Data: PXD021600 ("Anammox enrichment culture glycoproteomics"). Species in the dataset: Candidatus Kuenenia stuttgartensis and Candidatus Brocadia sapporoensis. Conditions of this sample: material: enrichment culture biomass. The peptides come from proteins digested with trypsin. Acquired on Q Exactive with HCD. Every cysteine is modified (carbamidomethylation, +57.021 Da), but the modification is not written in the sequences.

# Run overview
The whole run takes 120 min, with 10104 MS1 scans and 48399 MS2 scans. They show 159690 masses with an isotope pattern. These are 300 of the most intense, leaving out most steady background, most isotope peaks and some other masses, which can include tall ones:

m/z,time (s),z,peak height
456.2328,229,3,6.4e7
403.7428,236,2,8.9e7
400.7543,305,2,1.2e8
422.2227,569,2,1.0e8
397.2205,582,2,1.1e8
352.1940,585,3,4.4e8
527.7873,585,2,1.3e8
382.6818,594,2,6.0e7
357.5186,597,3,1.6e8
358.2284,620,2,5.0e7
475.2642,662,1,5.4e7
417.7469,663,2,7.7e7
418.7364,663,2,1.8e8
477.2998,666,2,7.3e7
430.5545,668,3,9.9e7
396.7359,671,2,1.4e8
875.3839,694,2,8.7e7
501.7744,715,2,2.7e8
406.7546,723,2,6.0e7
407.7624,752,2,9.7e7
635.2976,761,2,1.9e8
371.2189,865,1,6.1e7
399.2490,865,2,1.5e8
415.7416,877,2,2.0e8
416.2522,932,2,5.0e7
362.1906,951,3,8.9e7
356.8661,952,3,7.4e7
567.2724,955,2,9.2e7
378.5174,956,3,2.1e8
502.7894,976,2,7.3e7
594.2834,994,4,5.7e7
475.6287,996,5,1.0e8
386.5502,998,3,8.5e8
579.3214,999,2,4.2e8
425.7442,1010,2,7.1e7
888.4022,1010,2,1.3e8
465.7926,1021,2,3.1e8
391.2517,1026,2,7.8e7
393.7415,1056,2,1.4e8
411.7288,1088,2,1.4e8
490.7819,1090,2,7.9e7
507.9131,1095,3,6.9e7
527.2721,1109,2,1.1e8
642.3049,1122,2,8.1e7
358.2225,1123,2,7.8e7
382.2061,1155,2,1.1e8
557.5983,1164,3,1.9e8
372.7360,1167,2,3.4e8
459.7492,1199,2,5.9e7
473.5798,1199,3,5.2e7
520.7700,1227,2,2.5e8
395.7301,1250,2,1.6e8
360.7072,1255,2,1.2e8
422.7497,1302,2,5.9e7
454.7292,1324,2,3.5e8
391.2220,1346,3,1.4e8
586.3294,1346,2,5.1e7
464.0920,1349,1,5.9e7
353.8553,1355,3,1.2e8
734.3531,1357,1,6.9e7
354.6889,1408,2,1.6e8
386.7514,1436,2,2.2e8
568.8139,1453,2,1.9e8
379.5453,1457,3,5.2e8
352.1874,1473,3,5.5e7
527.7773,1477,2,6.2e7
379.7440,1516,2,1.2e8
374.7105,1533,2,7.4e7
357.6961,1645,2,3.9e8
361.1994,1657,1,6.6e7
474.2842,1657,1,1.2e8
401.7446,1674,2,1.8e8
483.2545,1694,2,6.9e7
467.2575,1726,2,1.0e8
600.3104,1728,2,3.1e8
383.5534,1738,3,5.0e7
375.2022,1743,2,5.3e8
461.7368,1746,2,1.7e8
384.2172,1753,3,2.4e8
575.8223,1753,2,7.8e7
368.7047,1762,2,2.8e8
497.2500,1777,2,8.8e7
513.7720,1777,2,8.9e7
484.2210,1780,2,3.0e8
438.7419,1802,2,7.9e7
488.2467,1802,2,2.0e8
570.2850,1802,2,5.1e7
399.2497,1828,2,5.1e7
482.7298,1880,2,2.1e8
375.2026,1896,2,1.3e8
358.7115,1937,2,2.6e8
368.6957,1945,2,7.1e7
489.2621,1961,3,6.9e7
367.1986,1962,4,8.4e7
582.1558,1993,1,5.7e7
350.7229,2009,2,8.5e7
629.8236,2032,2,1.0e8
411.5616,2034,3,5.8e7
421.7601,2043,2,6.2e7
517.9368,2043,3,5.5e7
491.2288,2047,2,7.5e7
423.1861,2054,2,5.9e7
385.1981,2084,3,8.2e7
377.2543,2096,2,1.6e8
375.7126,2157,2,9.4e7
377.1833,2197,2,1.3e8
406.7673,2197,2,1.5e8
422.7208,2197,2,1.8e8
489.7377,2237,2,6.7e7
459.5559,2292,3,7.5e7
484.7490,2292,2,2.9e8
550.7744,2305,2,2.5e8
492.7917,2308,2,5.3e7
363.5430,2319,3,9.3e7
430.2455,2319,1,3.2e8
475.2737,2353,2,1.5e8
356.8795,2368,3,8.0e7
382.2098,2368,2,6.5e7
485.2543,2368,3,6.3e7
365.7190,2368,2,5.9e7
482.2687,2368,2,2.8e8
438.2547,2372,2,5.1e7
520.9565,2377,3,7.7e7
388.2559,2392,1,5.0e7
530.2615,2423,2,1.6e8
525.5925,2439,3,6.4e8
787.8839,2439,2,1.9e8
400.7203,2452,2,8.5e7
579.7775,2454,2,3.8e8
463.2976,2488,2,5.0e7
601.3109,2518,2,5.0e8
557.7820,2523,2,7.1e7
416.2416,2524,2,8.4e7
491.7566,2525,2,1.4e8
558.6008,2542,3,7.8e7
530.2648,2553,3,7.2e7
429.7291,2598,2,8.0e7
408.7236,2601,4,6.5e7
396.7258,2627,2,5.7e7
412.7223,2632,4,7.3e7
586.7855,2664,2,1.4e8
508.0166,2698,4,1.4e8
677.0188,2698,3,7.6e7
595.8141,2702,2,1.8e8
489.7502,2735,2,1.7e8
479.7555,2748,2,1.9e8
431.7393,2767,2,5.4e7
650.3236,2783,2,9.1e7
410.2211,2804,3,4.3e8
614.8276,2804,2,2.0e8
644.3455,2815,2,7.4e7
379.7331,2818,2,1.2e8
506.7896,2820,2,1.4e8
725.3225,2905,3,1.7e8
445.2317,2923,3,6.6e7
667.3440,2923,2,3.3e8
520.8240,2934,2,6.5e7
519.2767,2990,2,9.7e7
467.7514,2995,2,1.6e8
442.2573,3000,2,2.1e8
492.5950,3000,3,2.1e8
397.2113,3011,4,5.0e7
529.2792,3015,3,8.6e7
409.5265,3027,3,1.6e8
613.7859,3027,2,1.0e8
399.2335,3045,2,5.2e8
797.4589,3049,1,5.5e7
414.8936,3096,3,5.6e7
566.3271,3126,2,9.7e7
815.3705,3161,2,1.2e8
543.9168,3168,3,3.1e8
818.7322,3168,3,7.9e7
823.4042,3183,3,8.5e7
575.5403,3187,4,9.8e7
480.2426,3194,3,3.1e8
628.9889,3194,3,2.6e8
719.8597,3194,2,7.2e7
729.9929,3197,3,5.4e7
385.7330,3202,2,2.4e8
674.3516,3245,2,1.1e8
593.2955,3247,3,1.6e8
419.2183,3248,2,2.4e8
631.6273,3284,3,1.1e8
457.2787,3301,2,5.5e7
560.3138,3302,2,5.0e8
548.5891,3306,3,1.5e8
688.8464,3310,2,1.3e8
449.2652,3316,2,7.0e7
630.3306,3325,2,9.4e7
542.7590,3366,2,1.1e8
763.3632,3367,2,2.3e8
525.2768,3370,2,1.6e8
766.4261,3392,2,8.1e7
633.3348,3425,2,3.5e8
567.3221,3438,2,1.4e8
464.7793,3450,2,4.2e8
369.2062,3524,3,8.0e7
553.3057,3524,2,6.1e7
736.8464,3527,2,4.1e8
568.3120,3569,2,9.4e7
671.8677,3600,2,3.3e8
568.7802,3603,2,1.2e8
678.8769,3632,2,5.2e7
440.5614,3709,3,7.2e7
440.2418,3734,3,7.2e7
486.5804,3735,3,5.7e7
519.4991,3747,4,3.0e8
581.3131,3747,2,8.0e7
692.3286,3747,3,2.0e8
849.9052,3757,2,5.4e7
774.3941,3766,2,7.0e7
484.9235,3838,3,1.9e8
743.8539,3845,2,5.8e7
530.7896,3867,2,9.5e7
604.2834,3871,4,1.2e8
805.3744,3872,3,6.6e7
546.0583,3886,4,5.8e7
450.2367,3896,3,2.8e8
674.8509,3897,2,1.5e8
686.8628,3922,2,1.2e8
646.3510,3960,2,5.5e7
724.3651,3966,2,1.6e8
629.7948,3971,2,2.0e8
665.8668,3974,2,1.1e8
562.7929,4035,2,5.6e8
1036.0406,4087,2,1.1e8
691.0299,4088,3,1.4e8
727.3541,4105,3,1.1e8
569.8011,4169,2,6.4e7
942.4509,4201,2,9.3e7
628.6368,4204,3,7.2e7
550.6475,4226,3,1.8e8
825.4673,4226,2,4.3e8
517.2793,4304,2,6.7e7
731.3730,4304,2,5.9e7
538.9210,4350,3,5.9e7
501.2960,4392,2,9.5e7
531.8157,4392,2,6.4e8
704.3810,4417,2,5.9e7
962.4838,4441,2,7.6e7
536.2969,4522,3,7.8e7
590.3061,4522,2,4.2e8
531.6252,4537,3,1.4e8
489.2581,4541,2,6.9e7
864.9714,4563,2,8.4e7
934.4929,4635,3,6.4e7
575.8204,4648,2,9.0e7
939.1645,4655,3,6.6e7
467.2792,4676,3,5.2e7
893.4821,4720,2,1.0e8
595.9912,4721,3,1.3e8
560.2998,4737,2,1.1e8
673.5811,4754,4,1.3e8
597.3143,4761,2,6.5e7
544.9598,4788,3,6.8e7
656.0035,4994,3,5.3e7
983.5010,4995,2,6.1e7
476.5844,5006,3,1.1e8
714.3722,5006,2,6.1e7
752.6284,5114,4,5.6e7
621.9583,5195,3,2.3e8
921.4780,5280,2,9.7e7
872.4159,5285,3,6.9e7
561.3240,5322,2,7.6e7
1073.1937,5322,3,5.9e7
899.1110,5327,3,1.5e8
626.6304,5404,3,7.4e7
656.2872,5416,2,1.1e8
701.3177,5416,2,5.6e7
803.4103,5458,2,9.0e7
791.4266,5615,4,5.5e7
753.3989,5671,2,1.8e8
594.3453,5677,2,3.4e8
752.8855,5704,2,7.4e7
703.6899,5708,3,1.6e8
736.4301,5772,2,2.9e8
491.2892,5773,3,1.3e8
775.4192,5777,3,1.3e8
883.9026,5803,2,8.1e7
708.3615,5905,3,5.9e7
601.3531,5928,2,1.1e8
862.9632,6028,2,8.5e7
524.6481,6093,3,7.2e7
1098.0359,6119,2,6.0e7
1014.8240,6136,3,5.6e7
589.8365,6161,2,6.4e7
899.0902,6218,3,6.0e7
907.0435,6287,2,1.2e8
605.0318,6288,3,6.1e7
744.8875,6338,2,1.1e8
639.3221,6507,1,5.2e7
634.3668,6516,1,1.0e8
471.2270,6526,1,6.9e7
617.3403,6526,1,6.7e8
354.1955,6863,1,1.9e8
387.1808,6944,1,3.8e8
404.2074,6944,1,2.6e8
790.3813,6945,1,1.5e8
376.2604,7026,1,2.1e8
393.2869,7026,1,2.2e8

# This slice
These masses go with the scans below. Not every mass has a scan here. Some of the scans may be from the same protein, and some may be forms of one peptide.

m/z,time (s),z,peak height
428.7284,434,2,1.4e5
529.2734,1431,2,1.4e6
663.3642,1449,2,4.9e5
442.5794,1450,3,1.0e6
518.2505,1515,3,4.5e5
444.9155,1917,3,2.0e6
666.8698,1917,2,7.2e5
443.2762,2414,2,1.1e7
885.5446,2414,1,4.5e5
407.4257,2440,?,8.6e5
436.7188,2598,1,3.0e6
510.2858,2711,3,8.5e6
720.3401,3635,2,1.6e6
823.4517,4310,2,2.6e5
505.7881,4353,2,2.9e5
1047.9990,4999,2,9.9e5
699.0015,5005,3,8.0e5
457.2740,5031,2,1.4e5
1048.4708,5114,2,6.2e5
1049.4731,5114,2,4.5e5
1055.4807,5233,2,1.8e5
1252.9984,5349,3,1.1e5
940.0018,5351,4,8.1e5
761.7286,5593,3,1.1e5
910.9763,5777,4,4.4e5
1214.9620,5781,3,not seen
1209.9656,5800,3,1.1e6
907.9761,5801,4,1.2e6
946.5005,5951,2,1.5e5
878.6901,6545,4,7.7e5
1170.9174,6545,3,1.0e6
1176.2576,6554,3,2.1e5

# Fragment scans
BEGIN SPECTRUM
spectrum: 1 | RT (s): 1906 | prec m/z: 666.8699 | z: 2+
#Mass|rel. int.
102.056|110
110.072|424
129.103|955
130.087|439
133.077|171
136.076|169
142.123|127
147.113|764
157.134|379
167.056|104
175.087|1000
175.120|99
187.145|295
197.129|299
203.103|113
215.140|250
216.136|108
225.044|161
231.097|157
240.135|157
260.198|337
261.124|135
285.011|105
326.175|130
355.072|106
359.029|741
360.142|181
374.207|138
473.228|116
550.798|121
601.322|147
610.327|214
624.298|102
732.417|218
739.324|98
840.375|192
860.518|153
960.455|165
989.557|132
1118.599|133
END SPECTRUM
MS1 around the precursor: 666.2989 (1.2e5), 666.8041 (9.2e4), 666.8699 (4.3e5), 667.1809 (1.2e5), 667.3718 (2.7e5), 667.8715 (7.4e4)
Match: LTEEKTEEILK 0.99
Source protein: Similar to nuoE subunit of the NADH:ubiquinone oxidoreductase (nuoE, Q1PYY2, Kuenenia stuttgartiensis)
What each peak is:
mz,ion
102.056,Imm-E
129.103,y1-H2O
130.087,y1-NH3
147.113,y1
187.145,a2
197.129,b2-H2O
215.140,b2
260.198,y2
326.175,b3-H2O
360.142,int. TEE
473.228,b4
550.798,y9-H2O(2+)
601.322,b5
610.327,y10(2+)
732.417,y6
860.518,y7
960.455,b8
989.557,y8
1118.599,y9

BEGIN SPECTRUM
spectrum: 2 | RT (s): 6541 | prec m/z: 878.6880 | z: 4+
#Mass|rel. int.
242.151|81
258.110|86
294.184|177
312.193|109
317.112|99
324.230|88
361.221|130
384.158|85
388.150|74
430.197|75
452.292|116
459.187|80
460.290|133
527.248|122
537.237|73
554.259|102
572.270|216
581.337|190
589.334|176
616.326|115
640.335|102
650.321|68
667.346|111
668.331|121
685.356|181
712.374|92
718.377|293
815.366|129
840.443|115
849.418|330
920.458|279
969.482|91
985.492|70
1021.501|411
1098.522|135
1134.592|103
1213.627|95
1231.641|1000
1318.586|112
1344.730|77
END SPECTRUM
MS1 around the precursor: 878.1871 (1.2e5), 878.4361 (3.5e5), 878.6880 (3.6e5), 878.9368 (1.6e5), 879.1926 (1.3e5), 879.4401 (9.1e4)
Match: AASNDLIPILQEMQEEYGYLPLTAMEEVSVR selected as M+2 0.65; alternatively AASNDLIPILQ[+0.9840]EMQEEYGYLPLTAMEEVSVR selected as M+1 0.10; alternatively AASNDLIPILQEMQ[+0.9840]EEYGYLPLTAMEEVSVR selected as M+1 0.10
Source protein: Similar to nuoE subunit of the NADH:ubiquinone oxidoreductase (nuoE, Q1PYY2, Kuenenia stuttgartiensis)
What each peak is under the best match:
mz,ion
242.151,int. LQ
258.110,int. QE
294.184,int. PLT-H2O
312.193,int. PLT
317.112,int. SND
324.230,int. LIP
361.221,y3
384.158,int. YGY
388.150,int. ASND
430.197,int. SNDL
452.292,int. PILQ
459.187,b5
460.290,y4
554.259,b6-H2O
572.270,b6
581.337,int. PILQE
589.334,y5
616.326,y11(2+)
667.346,b7-H2O
668.331,b7-NH3
685.356,b7
712.374,int. PILQEM
718.377,y6
849.418,y7
920.458,y8
1021.501,y9
1134.592,y10
1213.627,y11-H2O
1231.641,y11
1344.730,y12

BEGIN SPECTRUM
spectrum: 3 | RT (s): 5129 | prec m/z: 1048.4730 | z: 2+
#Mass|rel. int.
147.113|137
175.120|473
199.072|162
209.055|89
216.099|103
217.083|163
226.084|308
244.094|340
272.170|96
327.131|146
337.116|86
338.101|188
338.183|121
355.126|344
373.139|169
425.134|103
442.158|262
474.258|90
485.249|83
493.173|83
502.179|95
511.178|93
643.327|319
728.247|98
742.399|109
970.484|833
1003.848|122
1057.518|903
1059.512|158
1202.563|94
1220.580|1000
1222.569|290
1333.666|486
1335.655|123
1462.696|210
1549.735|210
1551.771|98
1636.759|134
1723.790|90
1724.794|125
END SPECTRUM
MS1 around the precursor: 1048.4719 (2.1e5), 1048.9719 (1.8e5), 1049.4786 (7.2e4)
Match: ENESSSEIYSPMVGTFYR 0.99
Source protein: Biotin carboxyl carrier protein of acetyl-CoA carboxylase (accB, Q1Q0S2, Kuenenia stuttgartiensis)
What each peak is:
mz,ion
175.120,y1
199.072,int. ES-H2O
216.099,a2
217.083,int. ES
226.084,b2-H2O
244.094,b2
338.183,y2
355.126,b3-H2O
373.139,b3
442.158,b4-H2O
485.249,y3
643.327,y5
742.399,y6
970.484,y8
1057.518,y9
1202.563,y10-H2O
1220.580,y10
1333.666,y11
1462.696,y12
1549.735,y13
1636.759,y14
1723.790,y15
1724.794,y15 iso1

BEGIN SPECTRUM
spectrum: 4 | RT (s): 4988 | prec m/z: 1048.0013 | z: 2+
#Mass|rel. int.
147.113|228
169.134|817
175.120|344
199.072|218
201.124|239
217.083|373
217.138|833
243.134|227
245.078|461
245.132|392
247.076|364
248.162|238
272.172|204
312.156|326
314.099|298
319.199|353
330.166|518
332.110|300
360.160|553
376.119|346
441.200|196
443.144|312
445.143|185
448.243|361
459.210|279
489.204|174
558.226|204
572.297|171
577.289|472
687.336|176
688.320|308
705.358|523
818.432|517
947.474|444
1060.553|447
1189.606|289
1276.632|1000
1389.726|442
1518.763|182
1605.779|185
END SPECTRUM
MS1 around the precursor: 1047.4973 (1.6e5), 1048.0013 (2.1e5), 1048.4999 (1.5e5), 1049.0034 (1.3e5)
Match: IMDESELSELEIQEEATK selected as M+1 0.99
Source protein: Biotin carboxyl carrier protein of acetyl-CoA carboxylase (accB, Q1Q0S2, Kuenenia stuttgartiensis)
What each peak is:
mz,ion
147.113,y1
199.072,int. ES-H2O
201.124,int. LS
217.083,int. ES
217.138,a2
243.134,int. EL
245.078,int. DE
245.132,b2
247.076,int. MD
248.162,y2
312.156,int. SEL-H2O
314.099,int. DES-H2O
319.199,y3
330.166,int. SEL
332.110,int. DES
360.160,b3
376.119,int. MDE
448.243,y4
459.210,int. ESEL
489.204,b4
558.226,b5-H2O
577.289,y5
687.336,y6-H2O
688.320,y6-NH3
705.358,y6
818.432,y7
947.474,y8
1060.553,y9
1189.606,y10
1276.632,y11
1389.726,y12
1518.763,y13
1605.779,y14

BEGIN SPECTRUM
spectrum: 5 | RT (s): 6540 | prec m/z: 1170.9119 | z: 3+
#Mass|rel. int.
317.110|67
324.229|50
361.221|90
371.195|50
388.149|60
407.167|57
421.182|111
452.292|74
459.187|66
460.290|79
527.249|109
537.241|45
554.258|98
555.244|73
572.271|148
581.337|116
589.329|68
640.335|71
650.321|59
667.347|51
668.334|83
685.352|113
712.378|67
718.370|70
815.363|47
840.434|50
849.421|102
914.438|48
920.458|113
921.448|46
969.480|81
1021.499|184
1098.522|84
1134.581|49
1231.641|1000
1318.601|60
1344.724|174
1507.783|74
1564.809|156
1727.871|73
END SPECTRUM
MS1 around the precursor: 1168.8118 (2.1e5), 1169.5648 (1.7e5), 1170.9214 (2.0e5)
Match: AASNDLIPILQEMQEEYGYLPLTAMEEVSVR selected as M+1 0.35; alternatively AASNDLIPILQ[+0.9840]EMQEEYGYLPLTAMEEVSVR 0.35; alternatively AASNDLIPILQEMQ[+0.9840]EEYGYLPLTAMEEVSVR 0.30
Source protein: Similar to nuoE subunit of the NADH:ubiquinone oxidoreductase (nuoE, Q1PYY2, Kuenenia stuttgartiensis)
What each peak is under the best match:
mz,ion
317.110,int. SND
324.229,int. LIP
361.221,y3
371.195,int. LQE
388.149,int. ASND
452.292,int. PILQ
459.187,b5
460.290,y4
554.258,b6-H2O
555.244,b6-NH3
572.271,b6
589.329,y5
667.347,b7-H2O
668.334,b7-NH3
685.352,b7
718.370,y6
849.421,y7
920.458,y8
1021.499,y9
1134.581,y10
1231.641,y11
1344.724,y12
1507.783,y13
1564.809,y14
1727.871,y15

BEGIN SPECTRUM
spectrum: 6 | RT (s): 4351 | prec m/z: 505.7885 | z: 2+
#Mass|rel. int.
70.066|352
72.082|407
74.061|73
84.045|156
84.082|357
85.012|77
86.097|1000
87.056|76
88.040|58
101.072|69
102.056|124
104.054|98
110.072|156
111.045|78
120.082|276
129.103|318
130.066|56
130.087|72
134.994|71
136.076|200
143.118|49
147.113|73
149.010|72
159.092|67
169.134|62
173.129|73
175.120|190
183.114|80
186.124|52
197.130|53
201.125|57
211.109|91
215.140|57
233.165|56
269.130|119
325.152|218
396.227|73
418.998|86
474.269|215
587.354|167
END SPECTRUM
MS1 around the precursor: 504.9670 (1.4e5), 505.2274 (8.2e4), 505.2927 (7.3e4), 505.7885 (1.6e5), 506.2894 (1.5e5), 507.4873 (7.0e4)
Match: [-17.0265]-QVNVIGLER 0.75
Source protein: Acyl-[acyl-carrier-protein]-UDP-N-acetylglucosamine O-acyltransferase (LpxA, Q1Q7H8, Kuenenia stuttgartiensis), if the peptide is right
What each peak is:
mz,ion
72.082,Imm-V
84.045,a1
86.097,Imm-L/I
87.056,Imm-N
101.072,Imm-Q
102.056,Imm-E
175.120,y1
183.114,a2
211.109,b2
325.152,b3
474.269,y4
587.354,y5

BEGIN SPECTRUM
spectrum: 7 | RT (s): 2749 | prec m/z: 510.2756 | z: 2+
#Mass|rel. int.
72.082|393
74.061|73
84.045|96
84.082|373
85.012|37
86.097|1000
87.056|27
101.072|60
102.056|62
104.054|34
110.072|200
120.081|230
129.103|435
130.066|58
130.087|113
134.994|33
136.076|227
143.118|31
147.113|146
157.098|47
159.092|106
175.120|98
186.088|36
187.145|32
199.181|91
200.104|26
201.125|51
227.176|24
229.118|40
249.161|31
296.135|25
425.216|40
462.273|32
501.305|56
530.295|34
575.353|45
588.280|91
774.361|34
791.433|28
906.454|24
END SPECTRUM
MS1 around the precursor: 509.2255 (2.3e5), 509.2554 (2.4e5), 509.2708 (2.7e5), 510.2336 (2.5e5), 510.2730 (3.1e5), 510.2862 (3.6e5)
Match: IDTDISSIR 0.99
Source protein: DUF1640 domain-containing protein (KsCSTR_46650, A0A6G7GXL0, Kuenenia stuttgartiensis)
What each peak is:
mz,ion
74.061,Imm-T
86.097,Imm-L/I
175.120,y1
201.125,a2
229.118,b2
462.273,y4
575.353,y5
791.433,y7
906.454,y8

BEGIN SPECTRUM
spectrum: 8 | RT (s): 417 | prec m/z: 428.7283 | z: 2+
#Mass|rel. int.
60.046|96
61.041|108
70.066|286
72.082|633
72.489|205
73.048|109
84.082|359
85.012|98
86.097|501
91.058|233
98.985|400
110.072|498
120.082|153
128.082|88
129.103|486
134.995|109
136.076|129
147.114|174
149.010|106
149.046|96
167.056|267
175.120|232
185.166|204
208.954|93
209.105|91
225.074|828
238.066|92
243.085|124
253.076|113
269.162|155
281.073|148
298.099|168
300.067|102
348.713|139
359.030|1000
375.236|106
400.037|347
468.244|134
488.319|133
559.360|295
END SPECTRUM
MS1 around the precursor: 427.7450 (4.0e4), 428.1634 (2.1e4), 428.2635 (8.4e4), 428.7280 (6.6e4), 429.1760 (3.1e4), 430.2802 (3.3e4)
Match: CHAILSR 0.98
Source protein: Similar to nuoE subunit of the NADH:ubiquinone oxidoreductase (nuoE, Q1PYY2, Kuenenia stuttgartiensis)
What each peak is:
mz,ion
60.046,Imm-S
86.097,Imm-L/I
110.072,Imm-H
175.120,y1
298.099,b2
348.713,y6(2+)
375.236,y3
488.319,y4
559.360,y5

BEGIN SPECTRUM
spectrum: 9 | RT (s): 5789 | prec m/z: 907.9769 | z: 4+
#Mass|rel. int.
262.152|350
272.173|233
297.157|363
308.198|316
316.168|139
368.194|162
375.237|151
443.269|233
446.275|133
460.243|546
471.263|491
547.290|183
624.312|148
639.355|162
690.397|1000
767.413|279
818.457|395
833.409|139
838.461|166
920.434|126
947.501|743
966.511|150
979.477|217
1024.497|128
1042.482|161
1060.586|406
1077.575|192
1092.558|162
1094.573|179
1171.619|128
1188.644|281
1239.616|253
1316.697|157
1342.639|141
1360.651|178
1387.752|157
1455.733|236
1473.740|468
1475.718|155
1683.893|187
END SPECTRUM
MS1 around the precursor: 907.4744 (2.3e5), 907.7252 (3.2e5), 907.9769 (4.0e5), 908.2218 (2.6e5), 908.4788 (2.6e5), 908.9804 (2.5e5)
Match: GISGYSQTISHQTIPPLYPAQAQQIEQPFAISR selected as M+2 0.90
Source protein: Biotin carboxyl carrier protein of acetyl-CoA carboxylase (accB, Q1Q0S2, Kuenenia stuttgartiensis)
What each peak is:
mz,ion
262.152,y2
297.157,b4-H2O
308.198,int. IPP
316.168,int. PFA
368.194,int. PAQA
375.237,y3
446.275,y4
471.263,int. PPLY
624.312,int. PAQAQQ
639.355,int. PPLYPA
690.397,y6
818.457,y7
947.501,y8
1060.586,y9
1077.575,y19(2+)
1171.619,y10-NH3
1188.644,y10
1316.697,y11
1342.639,b13-H2O
1360.651,b13
1387.752,y12
1455.733,b14-H2O
1473.740,b14
1683.893,y15

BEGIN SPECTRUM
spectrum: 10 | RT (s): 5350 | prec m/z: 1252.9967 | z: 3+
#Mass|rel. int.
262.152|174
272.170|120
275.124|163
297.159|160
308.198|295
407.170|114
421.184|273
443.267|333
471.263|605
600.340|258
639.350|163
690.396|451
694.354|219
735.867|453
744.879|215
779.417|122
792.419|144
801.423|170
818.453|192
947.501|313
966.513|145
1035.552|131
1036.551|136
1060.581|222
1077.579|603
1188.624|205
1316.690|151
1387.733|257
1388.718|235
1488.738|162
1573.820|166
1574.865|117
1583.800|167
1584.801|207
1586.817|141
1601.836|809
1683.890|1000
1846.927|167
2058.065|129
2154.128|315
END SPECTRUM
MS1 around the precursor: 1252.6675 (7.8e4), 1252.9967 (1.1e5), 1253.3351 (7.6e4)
Match: KGISGYSQTISHQTIPPLYPAQAQQIEQPFAISR selected as M+2 0.90
Source protein: Biotin carboxyl carrier protein of acetyl-CoA carboxylase (accB, Q1Q0S2, Kuenenia stuttgartiensis)
What each peak is:
mz,ion
262.152,y2
297.159,int. PAQ
308.198,int. IPP
443.267,b5
471.263,int. PPLY
639.350,int. PPLYPA
690.396,y6
694.354,b13(2+)
735.867,b14-H2O(2+)
744.879,b14(2+)
792.419,b15-H2O(2+)
801.423,b15(2+)
818.453,y7
947.501,y8
1035.552,b10
1036.551,b19(2+)
1060.581,y9
1077.579,y19(2+)
1188.624,y10
1316.690,y11
1387.733,y12
1488.738,b14
1583.800,b15-H2O
1584.801,b15-NH3
1586.817,y14
1601.836,b15
1683.890,y15
1846.927,y16
2154.128,y19

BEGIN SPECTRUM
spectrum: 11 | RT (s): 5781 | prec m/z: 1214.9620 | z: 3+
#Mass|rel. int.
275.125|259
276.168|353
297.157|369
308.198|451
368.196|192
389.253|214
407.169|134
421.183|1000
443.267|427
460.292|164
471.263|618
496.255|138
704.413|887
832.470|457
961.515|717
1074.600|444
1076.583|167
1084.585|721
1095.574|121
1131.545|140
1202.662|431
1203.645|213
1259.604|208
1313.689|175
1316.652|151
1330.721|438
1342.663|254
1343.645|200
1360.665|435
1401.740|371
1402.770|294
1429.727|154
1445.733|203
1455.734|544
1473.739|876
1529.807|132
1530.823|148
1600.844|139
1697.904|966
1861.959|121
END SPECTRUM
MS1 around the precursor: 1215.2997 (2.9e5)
Match: GISGYSQTISHQTIPPLYPAQAQQIEQP[+15.9949]FAISR 0.30
Source protein: Biotin carboxyl carrier protein of acetyl-CoA carboxylase (accB, Q1Q0S2, Kuenenia stuttgartiensis), if the peptide is right
What each peak is:
mz,ion
297.157,b4-H2O
308.198,int. IPP
368.196,int. PAQA
471.263,int. PPLY
496.255,int. PAQAQ
1076.583,y9
1131.545,b11
1259.604,b12
1342.663,b13-H2O
1343.645,b13-NH3
1360.665,b13
1455.734,b14-H2O
1473.739,b14
1530.823,y27-H2O(2+)

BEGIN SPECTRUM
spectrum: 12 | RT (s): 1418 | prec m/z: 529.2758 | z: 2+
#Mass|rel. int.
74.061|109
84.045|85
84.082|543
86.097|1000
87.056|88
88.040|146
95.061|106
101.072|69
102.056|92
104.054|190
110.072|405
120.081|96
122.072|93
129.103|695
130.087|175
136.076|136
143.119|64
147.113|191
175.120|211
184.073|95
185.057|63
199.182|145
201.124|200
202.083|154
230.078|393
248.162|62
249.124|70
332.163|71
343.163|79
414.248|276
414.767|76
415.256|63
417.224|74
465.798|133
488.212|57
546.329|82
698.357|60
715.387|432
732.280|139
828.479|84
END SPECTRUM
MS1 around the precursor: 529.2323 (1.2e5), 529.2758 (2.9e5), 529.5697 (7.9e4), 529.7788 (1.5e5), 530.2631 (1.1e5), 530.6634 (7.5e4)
Match: NDIGQLNQR 0.99
Source protein: DUF1640 domain-containing protein (KsCSTR_46650, A0A6G7GXL0, Kuenenia stuttgartiensis)
What each peak is:
mz,ion
84.045,Imm-Q-NH3
86.097,Imm-L/I
87.056,a1
88.040,Imm-D
101.072,Imm-Q
175.120,y1
202.083,a2
230.078,b2
343.163,b3
417.224,y3
698.357,y6-NH3
715.387,y6
828.479,y7

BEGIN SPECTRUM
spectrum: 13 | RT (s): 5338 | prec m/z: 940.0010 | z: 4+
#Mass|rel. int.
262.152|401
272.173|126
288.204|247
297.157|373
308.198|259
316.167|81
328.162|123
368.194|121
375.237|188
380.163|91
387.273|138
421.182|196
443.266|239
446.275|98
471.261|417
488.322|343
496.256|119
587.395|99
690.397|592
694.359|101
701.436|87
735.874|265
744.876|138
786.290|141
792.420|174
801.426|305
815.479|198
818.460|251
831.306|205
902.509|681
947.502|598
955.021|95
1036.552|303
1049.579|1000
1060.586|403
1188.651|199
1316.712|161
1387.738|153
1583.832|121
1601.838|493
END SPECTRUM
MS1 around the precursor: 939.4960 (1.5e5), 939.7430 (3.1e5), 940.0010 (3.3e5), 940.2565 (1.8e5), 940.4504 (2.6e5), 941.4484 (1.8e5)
Match: KGISGYSQTISHQTIPPLYPAQAQQIEQPFAISR selected as M+2 0.90
Source protein: Biotin carboxyl carrier protein of acetyl-CoA carboxylase (accB, Q1Q0S2, Kuenenia stuttgartiensis)
What each peak is:
mz,ion
262.152,y2
297.157,int. PAQ
308.198,int. IPP
316.167,int. PFA
328.162,int. QAQ
368.194,int. PAQA
375.237,y3
443.266,b5
446.275,y4
471.261,int. PPLY
496.256,int. PAQAQ
690.397,y6
694.359,b13(2+)
735.874,b14-H2O(2+)
744.876,b14(2+)
792.420,b15-H2O(2+)
801.426,b15(2+)
818.460,y7
947.502,y8
955.021,b18(2+)
1036.552,b19(2+)
1060.586,y9
1188.651,y10
1316.712,y11
1387.738,y12
1583.832,b15-H2O
1601.838,b15

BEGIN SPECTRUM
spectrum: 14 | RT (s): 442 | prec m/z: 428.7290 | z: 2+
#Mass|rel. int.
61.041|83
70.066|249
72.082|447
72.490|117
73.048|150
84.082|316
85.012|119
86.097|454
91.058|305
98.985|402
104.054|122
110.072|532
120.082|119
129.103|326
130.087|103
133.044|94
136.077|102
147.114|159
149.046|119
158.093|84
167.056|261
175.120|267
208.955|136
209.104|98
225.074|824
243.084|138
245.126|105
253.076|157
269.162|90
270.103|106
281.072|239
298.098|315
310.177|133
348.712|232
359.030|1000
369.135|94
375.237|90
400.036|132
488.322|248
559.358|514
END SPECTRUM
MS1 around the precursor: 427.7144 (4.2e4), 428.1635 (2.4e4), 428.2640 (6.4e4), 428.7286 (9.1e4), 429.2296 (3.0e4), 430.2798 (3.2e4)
The same precursor as scan 8 and at about the same time. Recurring here: scan 8's b2, y1, y3, y4, y5 and y6(2+).
Match: CHAILSR 0.99
Source protein: Similar to nuoE subunit of the NADH:ubiquinone oxidoreductase (nuoE, Q1PYY2, Kuenenia stuttgartiensis)
What each peak is:
mz,ion
86.097,Imm-L/I
110.072,Imm-H
133.044,a1
158.093,y1-NH3
175.120,y1
245.126,y2-NH3
270.103,a2
298.098,b2
348.712,y6(2+)
369.135,b3
375.237,y3
488.322,y4
559.358,y5

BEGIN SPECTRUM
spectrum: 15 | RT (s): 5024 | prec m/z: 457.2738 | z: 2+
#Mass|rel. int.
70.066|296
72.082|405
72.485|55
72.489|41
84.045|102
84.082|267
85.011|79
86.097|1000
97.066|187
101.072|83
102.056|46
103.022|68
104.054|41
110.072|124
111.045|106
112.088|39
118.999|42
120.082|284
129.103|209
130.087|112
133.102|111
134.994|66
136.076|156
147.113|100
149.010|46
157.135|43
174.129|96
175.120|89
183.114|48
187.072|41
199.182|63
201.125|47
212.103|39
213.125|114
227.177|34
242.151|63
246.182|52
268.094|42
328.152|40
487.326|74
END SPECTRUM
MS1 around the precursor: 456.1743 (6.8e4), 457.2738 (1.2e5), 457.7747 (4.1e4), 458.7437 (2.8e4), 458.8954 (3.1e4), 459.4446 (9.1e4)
Match: [+27.9949]-IADVLQVK 0.65
Source protein: Similar to nuoE subunit of the NADH:ubiquinone oxidoreductase (nuoE, Q1PYY2, Kuenenia stuttgartiensis), if the peptide is right
What each peak is:
mz,ion
72.082,Imm-V
84.045,Imm-Q-NH3
84.082,Imm-K-NH3
86.097,Imm-L/I
101.072,Imm-Q
129.103,y1-H2O
130.087,y1-NH3
147.113,y1
213.125,b2
246.182,y2
328.152,b3
487.326,y4

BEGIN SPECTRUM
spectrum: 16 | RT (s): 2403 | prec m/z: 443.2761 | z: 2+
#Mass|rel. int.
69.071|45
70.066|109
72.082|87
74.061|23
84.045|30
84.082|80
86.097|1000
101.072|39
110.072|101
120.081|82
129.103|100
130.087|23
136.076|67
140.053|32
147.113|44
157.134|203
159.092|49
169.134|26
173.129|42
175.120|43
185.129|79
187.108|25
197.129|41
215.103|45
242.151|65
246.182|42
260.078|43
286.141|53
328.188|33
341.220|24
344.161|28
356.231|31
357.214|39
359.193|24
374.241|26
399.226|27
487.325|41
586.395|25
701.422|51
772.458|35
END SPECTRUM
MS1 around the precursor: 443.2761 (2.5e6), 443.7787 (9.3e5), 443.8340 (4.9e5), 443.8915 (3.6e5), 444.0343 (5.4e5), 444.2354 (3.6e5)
Match: IADVLQVK 0.99
Source protein: Similar to nuoE subunit of the NADH:ubiquinone oxidoreductase (nuoE, Q1PYY2, Kuenenia stuttgartiensis)
What each peak is:
mz,ion
72.082,Imm-V
84.045,Imm-Q-NH3
84.082,Imm-K-NH3
86.097,Imm-L/I
101.072,Imm-Q
129.103,y1-H2O
130.087,y1-NH3
147.113,y1
157.134,a2
185.129,b2
187.108,int. DV-CO
215.103,int. DV
242.151,int. LQ
246.182,y2
286.141,int. ADV
328.188,int. DVL
341.220,int. VLQ
356.231,y3-H2O
357.214,y3-NH3
374.241,y3
399.226,b4
487.325,y4
586.395,y5
701.422,y6
772.458,y7

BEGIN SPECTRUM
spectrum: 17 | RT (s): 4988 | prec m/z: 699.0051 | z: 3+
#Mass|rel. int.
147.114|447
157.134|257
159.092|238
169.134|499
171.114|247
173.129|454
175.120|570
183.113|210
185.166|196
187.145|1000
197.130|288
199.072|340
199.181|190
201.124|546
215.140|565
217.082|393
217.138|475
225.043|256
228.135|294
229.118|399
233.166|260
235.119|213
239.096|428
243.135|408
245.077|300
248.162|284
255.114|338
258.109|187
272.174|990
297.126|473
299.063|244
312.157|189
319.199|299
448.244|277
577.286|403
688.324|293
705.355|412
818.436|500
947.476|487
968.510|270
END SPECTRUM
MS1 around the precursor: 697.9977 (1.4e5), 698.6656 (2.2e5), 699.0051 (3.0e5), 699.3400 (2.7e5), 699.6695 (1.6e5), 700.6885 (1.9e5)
Match: IMDESELSELEIQEEATK selected as M+1 0.90
Source protein: Biotin carboxyl carrier protein of acetyl-CoA carboxylase (accB, Q1Q0S2, Kuenenia stuttgartiensis)
What each peak is:
mz,ion
147.114,y1
217.138,a2
248.162,y2
319.199,y3
448.244,y4
577.286,y5
688.324,y6-NH3
705.355,y6
818.436,y7
947.476,y8

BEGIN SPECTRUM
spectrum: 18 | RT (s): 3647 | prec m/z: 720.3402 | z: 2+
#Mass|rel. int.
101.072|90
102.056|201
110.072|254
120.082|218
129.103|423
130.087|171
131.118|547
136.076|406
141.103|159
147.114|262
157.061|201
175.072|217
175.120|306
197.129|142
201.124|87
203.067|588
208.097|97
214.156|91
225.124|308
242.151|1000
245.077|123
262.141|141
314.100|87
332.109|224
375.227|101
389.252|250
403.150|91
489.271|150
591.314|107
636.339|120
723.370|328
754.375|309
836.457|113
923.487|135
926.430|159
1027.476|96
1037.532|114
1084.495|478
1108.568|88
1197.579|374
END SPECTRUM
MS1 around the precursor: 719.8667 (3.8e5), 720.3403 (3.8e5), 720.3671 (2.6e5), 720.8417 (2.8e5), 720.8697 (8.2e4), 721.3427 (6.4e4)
Match: SDEANSLSFNLDK 0.99
Source protein: Similar to nuoE subunit of the NADH:ubiquinone oxidoreductase (nuoE, Q1PYY2, Kuenenia stuttgartiensis)
What each peak is:
mz,ion
102.056,Imm-E
120.082,Imm-F
129.103,y1-H2O
130.087,y1-NH3
147.114,y1
175.072,a2
203.067,b2
262.141,y2
314.100,b3-H2O
332.109,b3
375.227,y3
403.150,b4
489.271,y4
636.339,y5
723.370,y6
836.457,y7
923.487,y8
1037.532,y9
1108.568,y10
Apparently also in the isolation window: LQIGTGDYSDTIR [z=2] - y1 175.120, b2 242.151, y3 389.252, y5 591.314, y6 754.375, y8 926.430, y9 1027.476, y10 1084.495, y11 1197.579

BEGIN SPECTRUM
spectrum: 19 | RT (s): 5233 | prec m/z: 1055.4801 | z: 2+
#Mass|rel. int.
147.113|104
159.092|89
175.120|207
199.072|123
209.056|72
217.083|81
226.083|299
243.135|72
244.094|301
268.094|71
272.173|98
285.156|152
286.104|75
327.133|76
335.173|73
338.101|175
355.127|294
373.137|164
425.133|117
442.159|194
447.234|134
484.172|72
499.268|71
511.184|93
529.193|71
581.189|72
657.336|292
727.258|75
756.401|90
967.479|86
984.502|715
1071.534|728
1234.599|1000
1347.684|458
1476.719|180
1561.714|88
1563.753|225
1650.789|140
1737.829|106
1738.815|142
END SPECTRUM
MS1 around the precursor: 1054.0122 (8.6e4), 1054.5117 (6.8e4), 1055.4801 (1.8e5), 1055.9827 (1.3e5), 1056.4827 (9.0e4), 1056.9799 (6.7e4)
Match: ENESSSEIYSPMVGTFYR[+14.0157] 0.45
Source protein: Biotin carboxyl carrier protein of acetyl-CoA carboxylase (accB, Q1Q0S2, Kuenenia stuttgartiensis), if the peptide is right
What each peak is:
mz,ion
199.072,int. ES-H2O
217.083,int. ES
226.083,b2-H2O
243.135,int. EI
244.094,b2
335.173,y2-NH3
355.127,b3-H2O
373.137,b3
442.159,b4-H2O
499.268,y3
529.193,b5-H2O
657.336,y5
756.401,y6
967.479,y8-NH3
984.502,y8
1071.534,y9
1234.599,y10
1347.684,y11
1476.719,y12
1563.753,y13
1650.789,y14
1737.829,y15

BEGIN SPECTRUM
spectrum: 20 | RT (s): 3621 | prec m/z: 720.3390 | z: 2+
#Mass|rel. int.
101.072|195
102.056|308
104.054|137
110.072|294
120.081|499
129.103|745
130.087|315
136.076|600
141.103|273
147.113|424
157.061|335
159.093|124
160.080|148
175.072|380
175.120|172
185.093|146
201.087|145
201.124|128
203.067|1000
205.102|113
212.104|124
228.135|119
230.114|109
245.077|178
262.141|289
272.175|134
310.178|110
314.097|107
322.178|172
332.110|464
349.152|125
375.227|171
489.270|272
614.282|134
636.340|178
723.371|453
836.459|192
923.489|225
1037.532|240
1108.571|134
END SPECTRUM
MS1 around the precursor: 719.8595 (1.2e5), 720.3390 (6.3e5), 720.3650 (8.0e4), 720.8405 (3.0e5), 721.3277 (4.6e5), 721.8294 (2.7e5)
Same precursor as scan 18 and at about the same time. Shared peaks include that scan's y3, y4, y5, y6, y7, y8, y9 and y10.
Match: SDEANSLSFNLDK 0.99
Source protein: Similar to nuoE subunit of the NADH:ubiquinone oxidoreductase (nuoE, Q1PYY2, Kuenenia stuttgartiensis)
What each peak is:
mz,ion
102.056,Imm-E
120.081,Imm-F
129.103,y1-H2O
130.087,y1-NH3
147.113,y1
175.072,a2
201.087,int. EA
201.124,int. SL
203.067,b2
228.135,int. NL
245.077,int. DE
262.141,y2
314.097,b3-H2O
332.110,b3
349.152,int. SFN
375.227,y3
489.270,y4
636.340,y5
723.371,y6
836.459,y7
923.489,y8
1037.532,y9
1108.571,y10

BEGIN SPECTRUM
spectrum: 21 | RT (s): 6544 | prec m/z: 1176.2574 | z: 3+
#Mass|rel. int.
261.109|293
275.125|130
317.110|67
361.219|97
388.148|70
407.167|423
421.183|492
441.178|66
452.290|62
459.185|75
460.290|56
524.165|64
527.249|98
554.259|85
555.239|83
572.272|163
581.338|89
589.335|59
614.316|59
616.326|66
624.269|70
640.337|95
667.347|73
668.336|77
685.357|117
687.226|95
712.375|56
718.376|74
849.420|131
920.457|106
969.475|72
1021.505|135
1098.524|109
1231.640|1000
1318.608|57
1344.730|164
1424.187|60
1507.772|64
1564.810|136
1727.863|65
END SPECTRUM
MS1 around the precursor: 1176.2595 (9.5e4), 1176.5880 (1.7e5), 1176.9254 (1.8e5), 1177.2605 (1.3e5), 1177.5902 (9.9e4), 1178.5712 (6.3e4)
Match: AASNDLIPILQEM[+15.9949]QEEYGYLPLTAMEEVSVR selected as M+1 0.85
Source protein: Similar to nuoE subunit of the NADH:ubiquinone oxidoreductase (nuoE, Q1PYY2, Kuenenia stuttgartiensis)
What each peak is:
mz,ion
317.110,int. SND
361.219,y3
388.148,int. ASND
441.178,b5-H2O
452.290,int. PILQ
459.185,b5
460.290,y4
554.259,b6-H2O
555.239,b6-NH3
572.272,b6
589.335,y5
616.326,y11(2+)
667.347,b7-H2O
668.336,b7-NH3
685.357,b7
718.376,y6
849.420,y7
920.457,y8
1021.505,y9
1231.640,y11
1344.730,y12
1507.772,y13
1564.810,y14
1727.863,y15

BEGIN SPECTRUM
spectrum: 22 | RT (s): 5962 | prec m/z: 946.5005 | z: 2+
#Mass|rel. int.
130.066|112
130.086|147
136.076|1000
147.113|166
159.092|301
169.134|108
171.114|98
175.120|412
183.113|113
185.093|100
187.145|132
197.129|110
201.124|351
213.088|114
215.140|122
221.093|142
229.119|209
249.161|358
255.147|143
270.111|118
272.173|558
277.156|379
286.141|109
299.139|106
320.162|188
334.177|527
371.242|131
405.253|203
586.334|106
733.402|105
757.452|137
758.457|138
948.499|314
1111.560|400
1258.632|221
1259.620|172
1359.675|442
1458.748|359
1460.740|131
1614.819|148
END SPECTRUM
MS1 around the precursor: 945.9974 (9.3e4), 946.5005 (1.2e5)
Match: IYGVVTFYSQFSQVPR selected as M+1 0.99
Source protein: Similar to nuoE subunit of the NADH:ubiquinone oxidoreductase (nuoE, Q1PYY2, Kuenenia stuttgartiensis)
What each peak is:
mz,ion
136.076,Imm-Y
169.134,int. VP-CO
175.120,y1
183.113,int. VT-H2O
197.129,int. VP
201.124,int. VT
221.093,int. YG
249.161,a2
255.147,y2-NH3
272.173,y2
277.156,b2
320.162,int. YGV
334.177,b3
371.242,y3
586.334,y5
733.402,y6
948.499,y8
1111.560,y9
1258.632,y10
1359.675,y11
1458.748,y12

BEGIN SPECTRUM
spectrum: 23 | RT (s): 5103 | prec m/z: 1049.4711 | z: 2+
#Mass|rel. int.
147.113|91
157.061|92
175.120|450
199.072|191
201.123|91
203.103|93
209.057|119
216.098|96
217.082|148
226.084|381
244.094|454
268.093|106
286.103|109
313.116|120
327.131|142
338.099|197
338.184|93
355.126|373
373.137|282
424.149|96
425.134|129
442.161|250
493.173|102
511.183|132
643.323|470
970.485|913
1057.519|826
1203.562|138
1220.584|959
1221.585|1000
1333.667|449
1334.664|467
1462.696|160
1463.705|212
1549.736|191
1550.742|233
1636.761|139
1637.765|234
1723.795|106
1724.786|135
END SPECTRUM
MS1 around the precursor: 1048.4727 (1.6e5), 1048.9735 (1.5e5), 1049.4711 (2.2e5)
Match: ENESSSEIYSPMVGTFYR selected as M+2 0.99
Source protein: Biotin carboxyl carrier protein of acetyl-CoA carboxylase (accB, Q1Q0S2, Kuenenia stuttgartiensis)
What each peak is:
mz,ion
175.120,y1
199.072,int. ES-H2O
216.098,a2
217.082,int. ES
226.084,b2-H2O
244.094,b2
338.184,y2
355.126,b3-H2O
373.137,b3
442.161,b4-H2O
643.323,y5
970.485,y8
1057.519,y9
1203.562,y10-NH3
1220.584,y10
1221.585,y10 iso1
1333.667,y11
1334.664,y11 iso1
1462.696,y12
1463.705,y12 iso1
1549.736,y13
1550.742,y13 iso1
1636.761,y14
1637.765,y14 iso1
1723.795,y15
1724.786,y15 iso1

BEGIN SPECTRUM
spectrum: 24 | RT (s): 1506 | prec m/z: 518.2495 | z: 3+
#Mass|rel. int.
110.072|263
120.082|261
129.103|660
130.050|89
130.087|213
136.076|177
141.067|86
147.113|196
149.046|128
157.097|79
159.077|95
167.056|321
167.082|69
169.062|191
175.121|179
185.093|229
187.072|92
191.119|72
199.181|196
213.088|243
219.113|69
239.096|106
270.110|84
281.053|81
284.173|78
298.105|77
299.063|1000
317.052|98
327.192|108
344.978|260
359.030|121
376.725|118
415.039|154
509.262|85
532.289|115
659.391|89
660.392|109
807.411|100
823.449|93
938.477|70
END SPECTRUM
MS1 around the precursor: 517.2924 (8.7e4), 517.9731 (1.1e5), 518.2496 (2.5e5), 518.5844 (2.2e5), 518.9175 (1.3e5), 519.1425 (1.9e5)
Match: EGETTPDYKFTHK 0.99
Source protein: Similar to nuoE subunit of the NADH:ubiquinone oxidoreductase (nuoE, Q1PYY2, Kuenenia stuttgartiensis)
What each peak is:
mz,ion
110.072,Imm-H
120.082,Imm-F
129.103,y1-H2O
130.087,y1-NH3
136.076,Imm-Y
147.113,y1
159.077,a2
169.062,b2-H2O
187.072,b2
284.173,y2
298.105,b3-H2O
509.262,y8-H2O(2+)
532.289,y4
660.392,y5
823.449,y6
938.477,y7

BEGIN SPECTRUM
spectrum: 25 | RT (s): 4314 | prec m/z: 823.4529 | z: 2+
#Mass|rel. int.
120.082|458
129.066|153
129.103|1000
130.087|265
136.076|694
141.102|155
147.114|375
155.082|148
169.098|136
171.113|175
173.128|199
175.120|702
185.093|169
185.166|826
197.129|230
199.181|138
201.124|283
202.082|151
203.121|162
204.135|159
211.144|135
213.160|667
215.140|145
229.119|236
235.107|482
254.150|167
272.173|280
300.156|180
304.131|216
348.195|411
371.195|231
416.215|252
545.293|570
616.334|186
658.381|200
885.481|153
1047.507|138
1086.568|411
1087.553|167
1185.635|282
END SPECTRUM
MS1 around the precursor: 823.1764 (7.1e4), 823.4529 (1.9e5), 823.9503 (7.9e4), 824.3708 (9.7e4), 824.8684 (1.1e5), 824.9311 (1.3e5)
Match: AYLIVGSGPAGITAAER 0.90
Source protein: Putative NADH oxidase (BPHG, Q1Q017, Kuenenia stuttgartiensis)
What each peak is:
mz,ion
136.076,Imm-Y
175.120,y1
202.082,int. GSG
235.107,b2
348.195,b3
885.481,y9
1086.568,y12
1185.635,y13

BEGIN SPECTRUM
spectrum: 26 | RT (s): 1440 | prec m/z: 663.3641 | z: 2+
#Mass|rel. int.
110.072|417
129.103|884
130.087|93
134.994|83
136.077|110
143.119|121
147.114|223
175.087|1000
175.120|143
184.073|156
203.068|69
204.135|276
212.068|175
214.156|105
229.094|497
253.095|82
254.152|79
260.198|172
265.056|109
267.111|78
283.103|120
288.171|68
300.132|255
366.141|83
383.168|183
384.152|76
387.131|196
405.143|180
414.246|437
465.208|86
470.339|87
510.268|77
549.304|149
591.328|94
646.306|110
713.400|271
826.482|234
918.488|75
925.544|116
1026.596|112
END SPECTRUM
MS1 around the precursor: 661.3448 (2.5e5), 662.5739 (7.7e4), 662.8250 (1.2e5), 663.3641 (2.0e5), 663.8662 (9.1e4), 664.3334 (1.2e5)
Match: NNATVIGHTTIGK 0.99
Source protein: Acyl-[acyl-carrier-protein]-UDP-N-acetylglucosamine O-acyltransferase (LpxA, Q1Q7H8, Kuenenia stuttgartiensis)
What each peak is:
mz,ion
110.072,Imm-H
129.103,y1-H2O
130.087,y1-NH3
147.114,y1
204.135,y2
212.068,b2-NH3
229.094,b2
283.103,b3-NH3
300.132,b3
383.168,b4-H2O
384.152,b4-NH3
713.400,y7
826.482,y8
925.544,y9
1026.596,y10

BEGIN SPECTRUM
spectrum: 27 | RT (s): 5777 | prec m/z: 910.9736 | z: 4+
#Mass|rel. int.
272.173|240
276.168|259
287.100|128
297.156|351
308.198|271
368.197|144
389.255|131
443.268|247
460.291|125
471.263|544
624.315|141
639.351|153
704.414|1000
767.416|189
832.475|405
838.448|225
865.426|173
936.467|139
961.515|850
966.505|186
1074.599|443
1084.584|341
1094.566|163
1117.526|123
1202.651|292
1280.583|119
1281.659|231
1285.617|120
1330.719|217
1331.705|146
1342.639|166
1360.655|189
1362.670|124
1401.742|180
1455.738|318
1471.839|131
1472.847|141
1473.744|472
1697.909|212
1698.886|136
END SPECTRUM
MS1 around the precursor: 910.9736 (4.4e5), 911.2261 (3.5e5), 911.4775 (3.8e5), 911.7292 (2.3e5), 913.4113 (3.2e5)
Match: GISGYSQTISHQTIPPLYPAQAQQIEQPFAISR[+14.0157] 0.40
Source protein: Biotin carboxyl carrier protein of acetyl-CoA carboxylase (accB, Q1Q0S2, Kuenenia stuttgartiensis), if the peptide is right
What each peak is:
mz,ion
276.168,y2
297.156,b4-H2O
308.198,int. IPP
368.197,int. PAQA
389.255,y3
443.268,y4-NH3
460.291,y4
471.263,int. PPLY
624.315,int. PAQAQQ
639.351,int. PPLYPA
704.414,y6
832.475,y7
961.515,y8
1074.599,y9
1084.584,y19(2+)
1202.651,y10
1330.719,y11
1331.705,b25-H2O(2+)
1342.639,b13-H2O
1360.655,b13
1401.742,y12
1455.738,b14-H2O
1473.744,b14
1697.909,y15

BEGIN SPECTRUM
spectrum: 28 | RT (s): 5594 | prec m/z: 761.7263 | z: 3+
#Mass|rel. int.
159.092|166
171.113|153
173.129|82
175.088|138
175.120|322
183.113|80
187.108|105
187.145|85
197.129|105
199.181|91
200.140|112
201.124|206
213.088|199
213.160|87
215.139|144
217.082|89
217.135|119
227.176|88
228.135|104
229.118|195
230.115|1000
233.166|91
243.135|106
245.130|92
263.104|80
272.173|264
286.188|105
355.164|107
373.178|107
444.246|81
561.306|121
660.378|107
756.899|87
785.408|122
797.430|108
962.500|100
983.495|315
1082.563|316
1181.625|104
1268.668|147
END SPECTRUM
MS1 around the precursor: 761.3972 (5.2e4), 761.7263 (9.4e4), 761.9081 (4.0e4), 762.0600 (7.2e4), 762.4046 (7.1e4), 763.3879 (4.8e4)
Match: LGSDVEIGPFSVVGEHVTIGDR 0.99
Source protein: Acyl-[acyl-carrier-protein]-UDP-N-acetylglucosamine O-acyltransferase (LpxA, Q1Q7H8, Kuenenia stuttgartiensis)
What each peak is:
mz,ion
171.113,b2
175.120,y1
355.164,b4-H2O
373.178,b4
561.306,y5
660.378,y6
756.899,y14(2+)
785.408,y15(2+)
797.430,y7
983.495,y9
1082.563,y10
1181.625,y11
1268.668,y12

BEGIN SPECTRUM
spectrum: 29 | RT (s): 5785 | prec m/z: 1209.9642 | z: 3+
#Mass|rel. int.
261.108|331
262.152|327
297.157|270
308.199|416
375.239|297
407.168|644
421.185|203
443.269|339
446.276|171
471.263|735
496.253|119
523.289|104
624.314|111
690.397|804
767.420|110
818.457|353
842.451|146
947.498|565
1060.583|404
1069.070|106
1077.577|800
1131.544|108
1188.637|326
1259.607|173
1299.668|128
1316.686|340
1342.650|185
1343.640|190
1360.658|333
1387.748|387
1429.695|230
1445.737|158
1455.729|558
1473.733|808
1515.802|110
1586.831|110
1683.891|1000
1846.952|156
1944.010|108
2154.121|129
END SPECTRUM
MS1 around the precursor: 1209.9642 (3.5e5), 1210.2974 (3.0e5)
Match: GISGYSQTISHQTIPPLYPAQAQQIEQPFAISR selected as M+1 0.99
Source protein: Biotin carboxyl carrier protein of acetyl-CoA carboxylase (accB, Q1Q0S2, Kuenenia stuttgartiensis)
What each peak is:
mz,ion
262.152,y2
297.157,b4-H2O
308.199,int. IPP
375.239,y3
446.276,y4
471.263,int. PPLY
496.253,int. PAQAQ
624.314,int. PAQAQQ
690.397,y6
818.457,y7
842.451,y15(2+)
947.498,y8
1060.583,y9
1069.070,y19-NH3(2+)
1077.577,y19(2+)
1131.544,b11
1188.637,y10
1259.607,b12
1299.668,y11-NH3
1316.686,y11
1342.650,b13-H2O
1343.640,b13-NH3
1360.658,b13
1387.748,y12
1445.737,a14
1455.729,b14-H2O
1473.733,b14
1515.802,y13
1586.831,y14
1683.891,y15
1846.952,y16
1944.010,b18
2154.121,y19

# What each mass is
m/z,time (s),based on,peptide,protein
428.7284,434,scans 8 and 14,CHAILSR,nuoE
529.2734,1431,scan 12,NDIGQLNQR,DUF1640 domain-containing protein (A0A6G7GXL0)
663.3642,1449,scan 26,NNATVIGHTTIGK,LpxA
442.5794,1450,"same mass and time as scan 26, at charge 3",NNATVIGHTTIGK,LpxA
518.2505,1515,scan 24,EGETTPDYKFTHK,nuoE
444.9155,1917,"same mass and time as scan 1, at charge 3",LTEEKTEEILK,nuoE
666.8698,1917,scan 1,LTEEKTEEILK,nuoE
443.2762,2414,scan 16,IADVLQVK,nuoE
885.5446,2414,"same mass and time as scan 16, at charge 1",IADVLQVK,nuoE
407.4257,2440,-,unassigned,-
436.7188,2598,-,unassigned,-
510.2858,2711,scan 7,IDTDISSIR,DUF1640 domain-containing protein (A0A6G7GXL0)
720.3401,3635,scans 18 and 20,SDEANSLSFNLDK,nuoE
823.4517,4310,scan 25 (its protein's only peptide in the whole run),AYLIVGSGPAGITAAER,BPHG (rests on one peptide)
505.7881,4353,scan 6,[-17.0265]-QVNVIGLER (uncertain),"LpxA, if the peptide is right"
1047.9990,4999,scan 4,IMDESELSELEIQEEATK selected as M+1,accB
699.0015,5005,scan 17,IMDESELSELEIQEEATK selected as M+1,accB
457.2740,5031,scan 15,[+27.9949]-IADVLQVK (uncertain),"nuoE, if the peptide is right"
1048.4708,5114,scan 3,ENESSSEIYSPMVGTFYR,accB
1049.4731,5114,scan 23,ENESSSEIYSPMVGTFYR selected as M+2,accB
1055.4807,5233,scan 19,ENESSSEIYSPMVGTFYR[+14.0157] (only a guess),"accB, if the peptide is right"
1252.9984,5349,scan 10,KGISGYSQTISHQTIPPLYPAQAQQIEQPFAISR selected as M+2,accB
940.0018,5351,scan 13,KGISGYSQTISHQTIPPLYPAQAQQIEQPFAISR selected as M+2,accB
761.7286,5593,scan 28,LGSDVEIGPFSVVGEHVTIGDR,LpxA
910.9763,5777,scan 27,GISGYSQTISHQTIPPLYPAQAQQIEQPFAISR[+14.0157] (only a guess),"accB, if the peptide is right"
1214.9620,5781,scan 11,GISGYSQTISHQTIPPLYPAQAQQIEQP[+15.9949]FAISR (only a guess),"accB, if the peptide is right"
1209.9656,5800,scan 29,GISGYSQTISHQTIPPLYPAQAQQIEQPFAISR selected as M+1,accB
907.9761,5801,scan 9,GISGYSQTISHQTIPPLYPAQAQQIEQPFAISR selected as M+2,accB
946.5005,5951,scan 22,IYGVVTFYSQFSQVPR selected as M+1,nuoE
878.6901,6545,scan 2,AASNDLIPILQEMQEEYGYLPLTAMEEVSVR selected as M+2 (uncertain),nuoE
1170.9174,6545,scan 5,AASNDLIPILQEMQEEYGYLPLTAMEEVSVR selected as M+1 (uncertain),nuoE
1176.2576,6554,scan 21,AASNDLIPILQEM[+15.9949]QEEYGYLPLTAMEEVSVR selected as M+1,nuoE

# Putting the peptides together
- Scans 1, 2, 5, 8, 14, 16, 18, 20, 21, 22 and 24: 7 peptides of Similar to nuoE subunit of the NADH:ubiquinone oxidoreductase (nuoE, Q1PYY2, Kuenenia stuttgartiensis). These scans cover residues 8-58, 66-81, 106-126 and 150-160 of its 162 residues. Scan 15 may belong here too.
- Scans 3, 4, 9, 10, 13, 17, 23 and 29: 4 peptides of Biotin carboxyl carrier protein of acetyl-CoA carboxylase (accB, Q1Q0S2, Kuenenia stuttgartiensis). These scans cover residues 13-30 and 35-86 of its 156 residues. Scans 11, 19 and 27 may belong here too.
- Scans 7 and 12: 2 peptides of DUF1640 domain-containing protein (KsCSTR_46650, A0A6G7GXL0, Kuenenia stuttgartiensis). These scans cover residues 51-59 and 121-129 of its 144 residues.
- Scans 26 and 28: 2 peptides of Acyl-[acyl-carrier-protein]-UDP-N-acetylglucosamine O-acyltransferase (LpxA, Q1Q7H8, Kuenenia stuttgartiensis). These scans cover residues 15-36 and 41-53 of its 272 residues. Scan 6 may belong here too.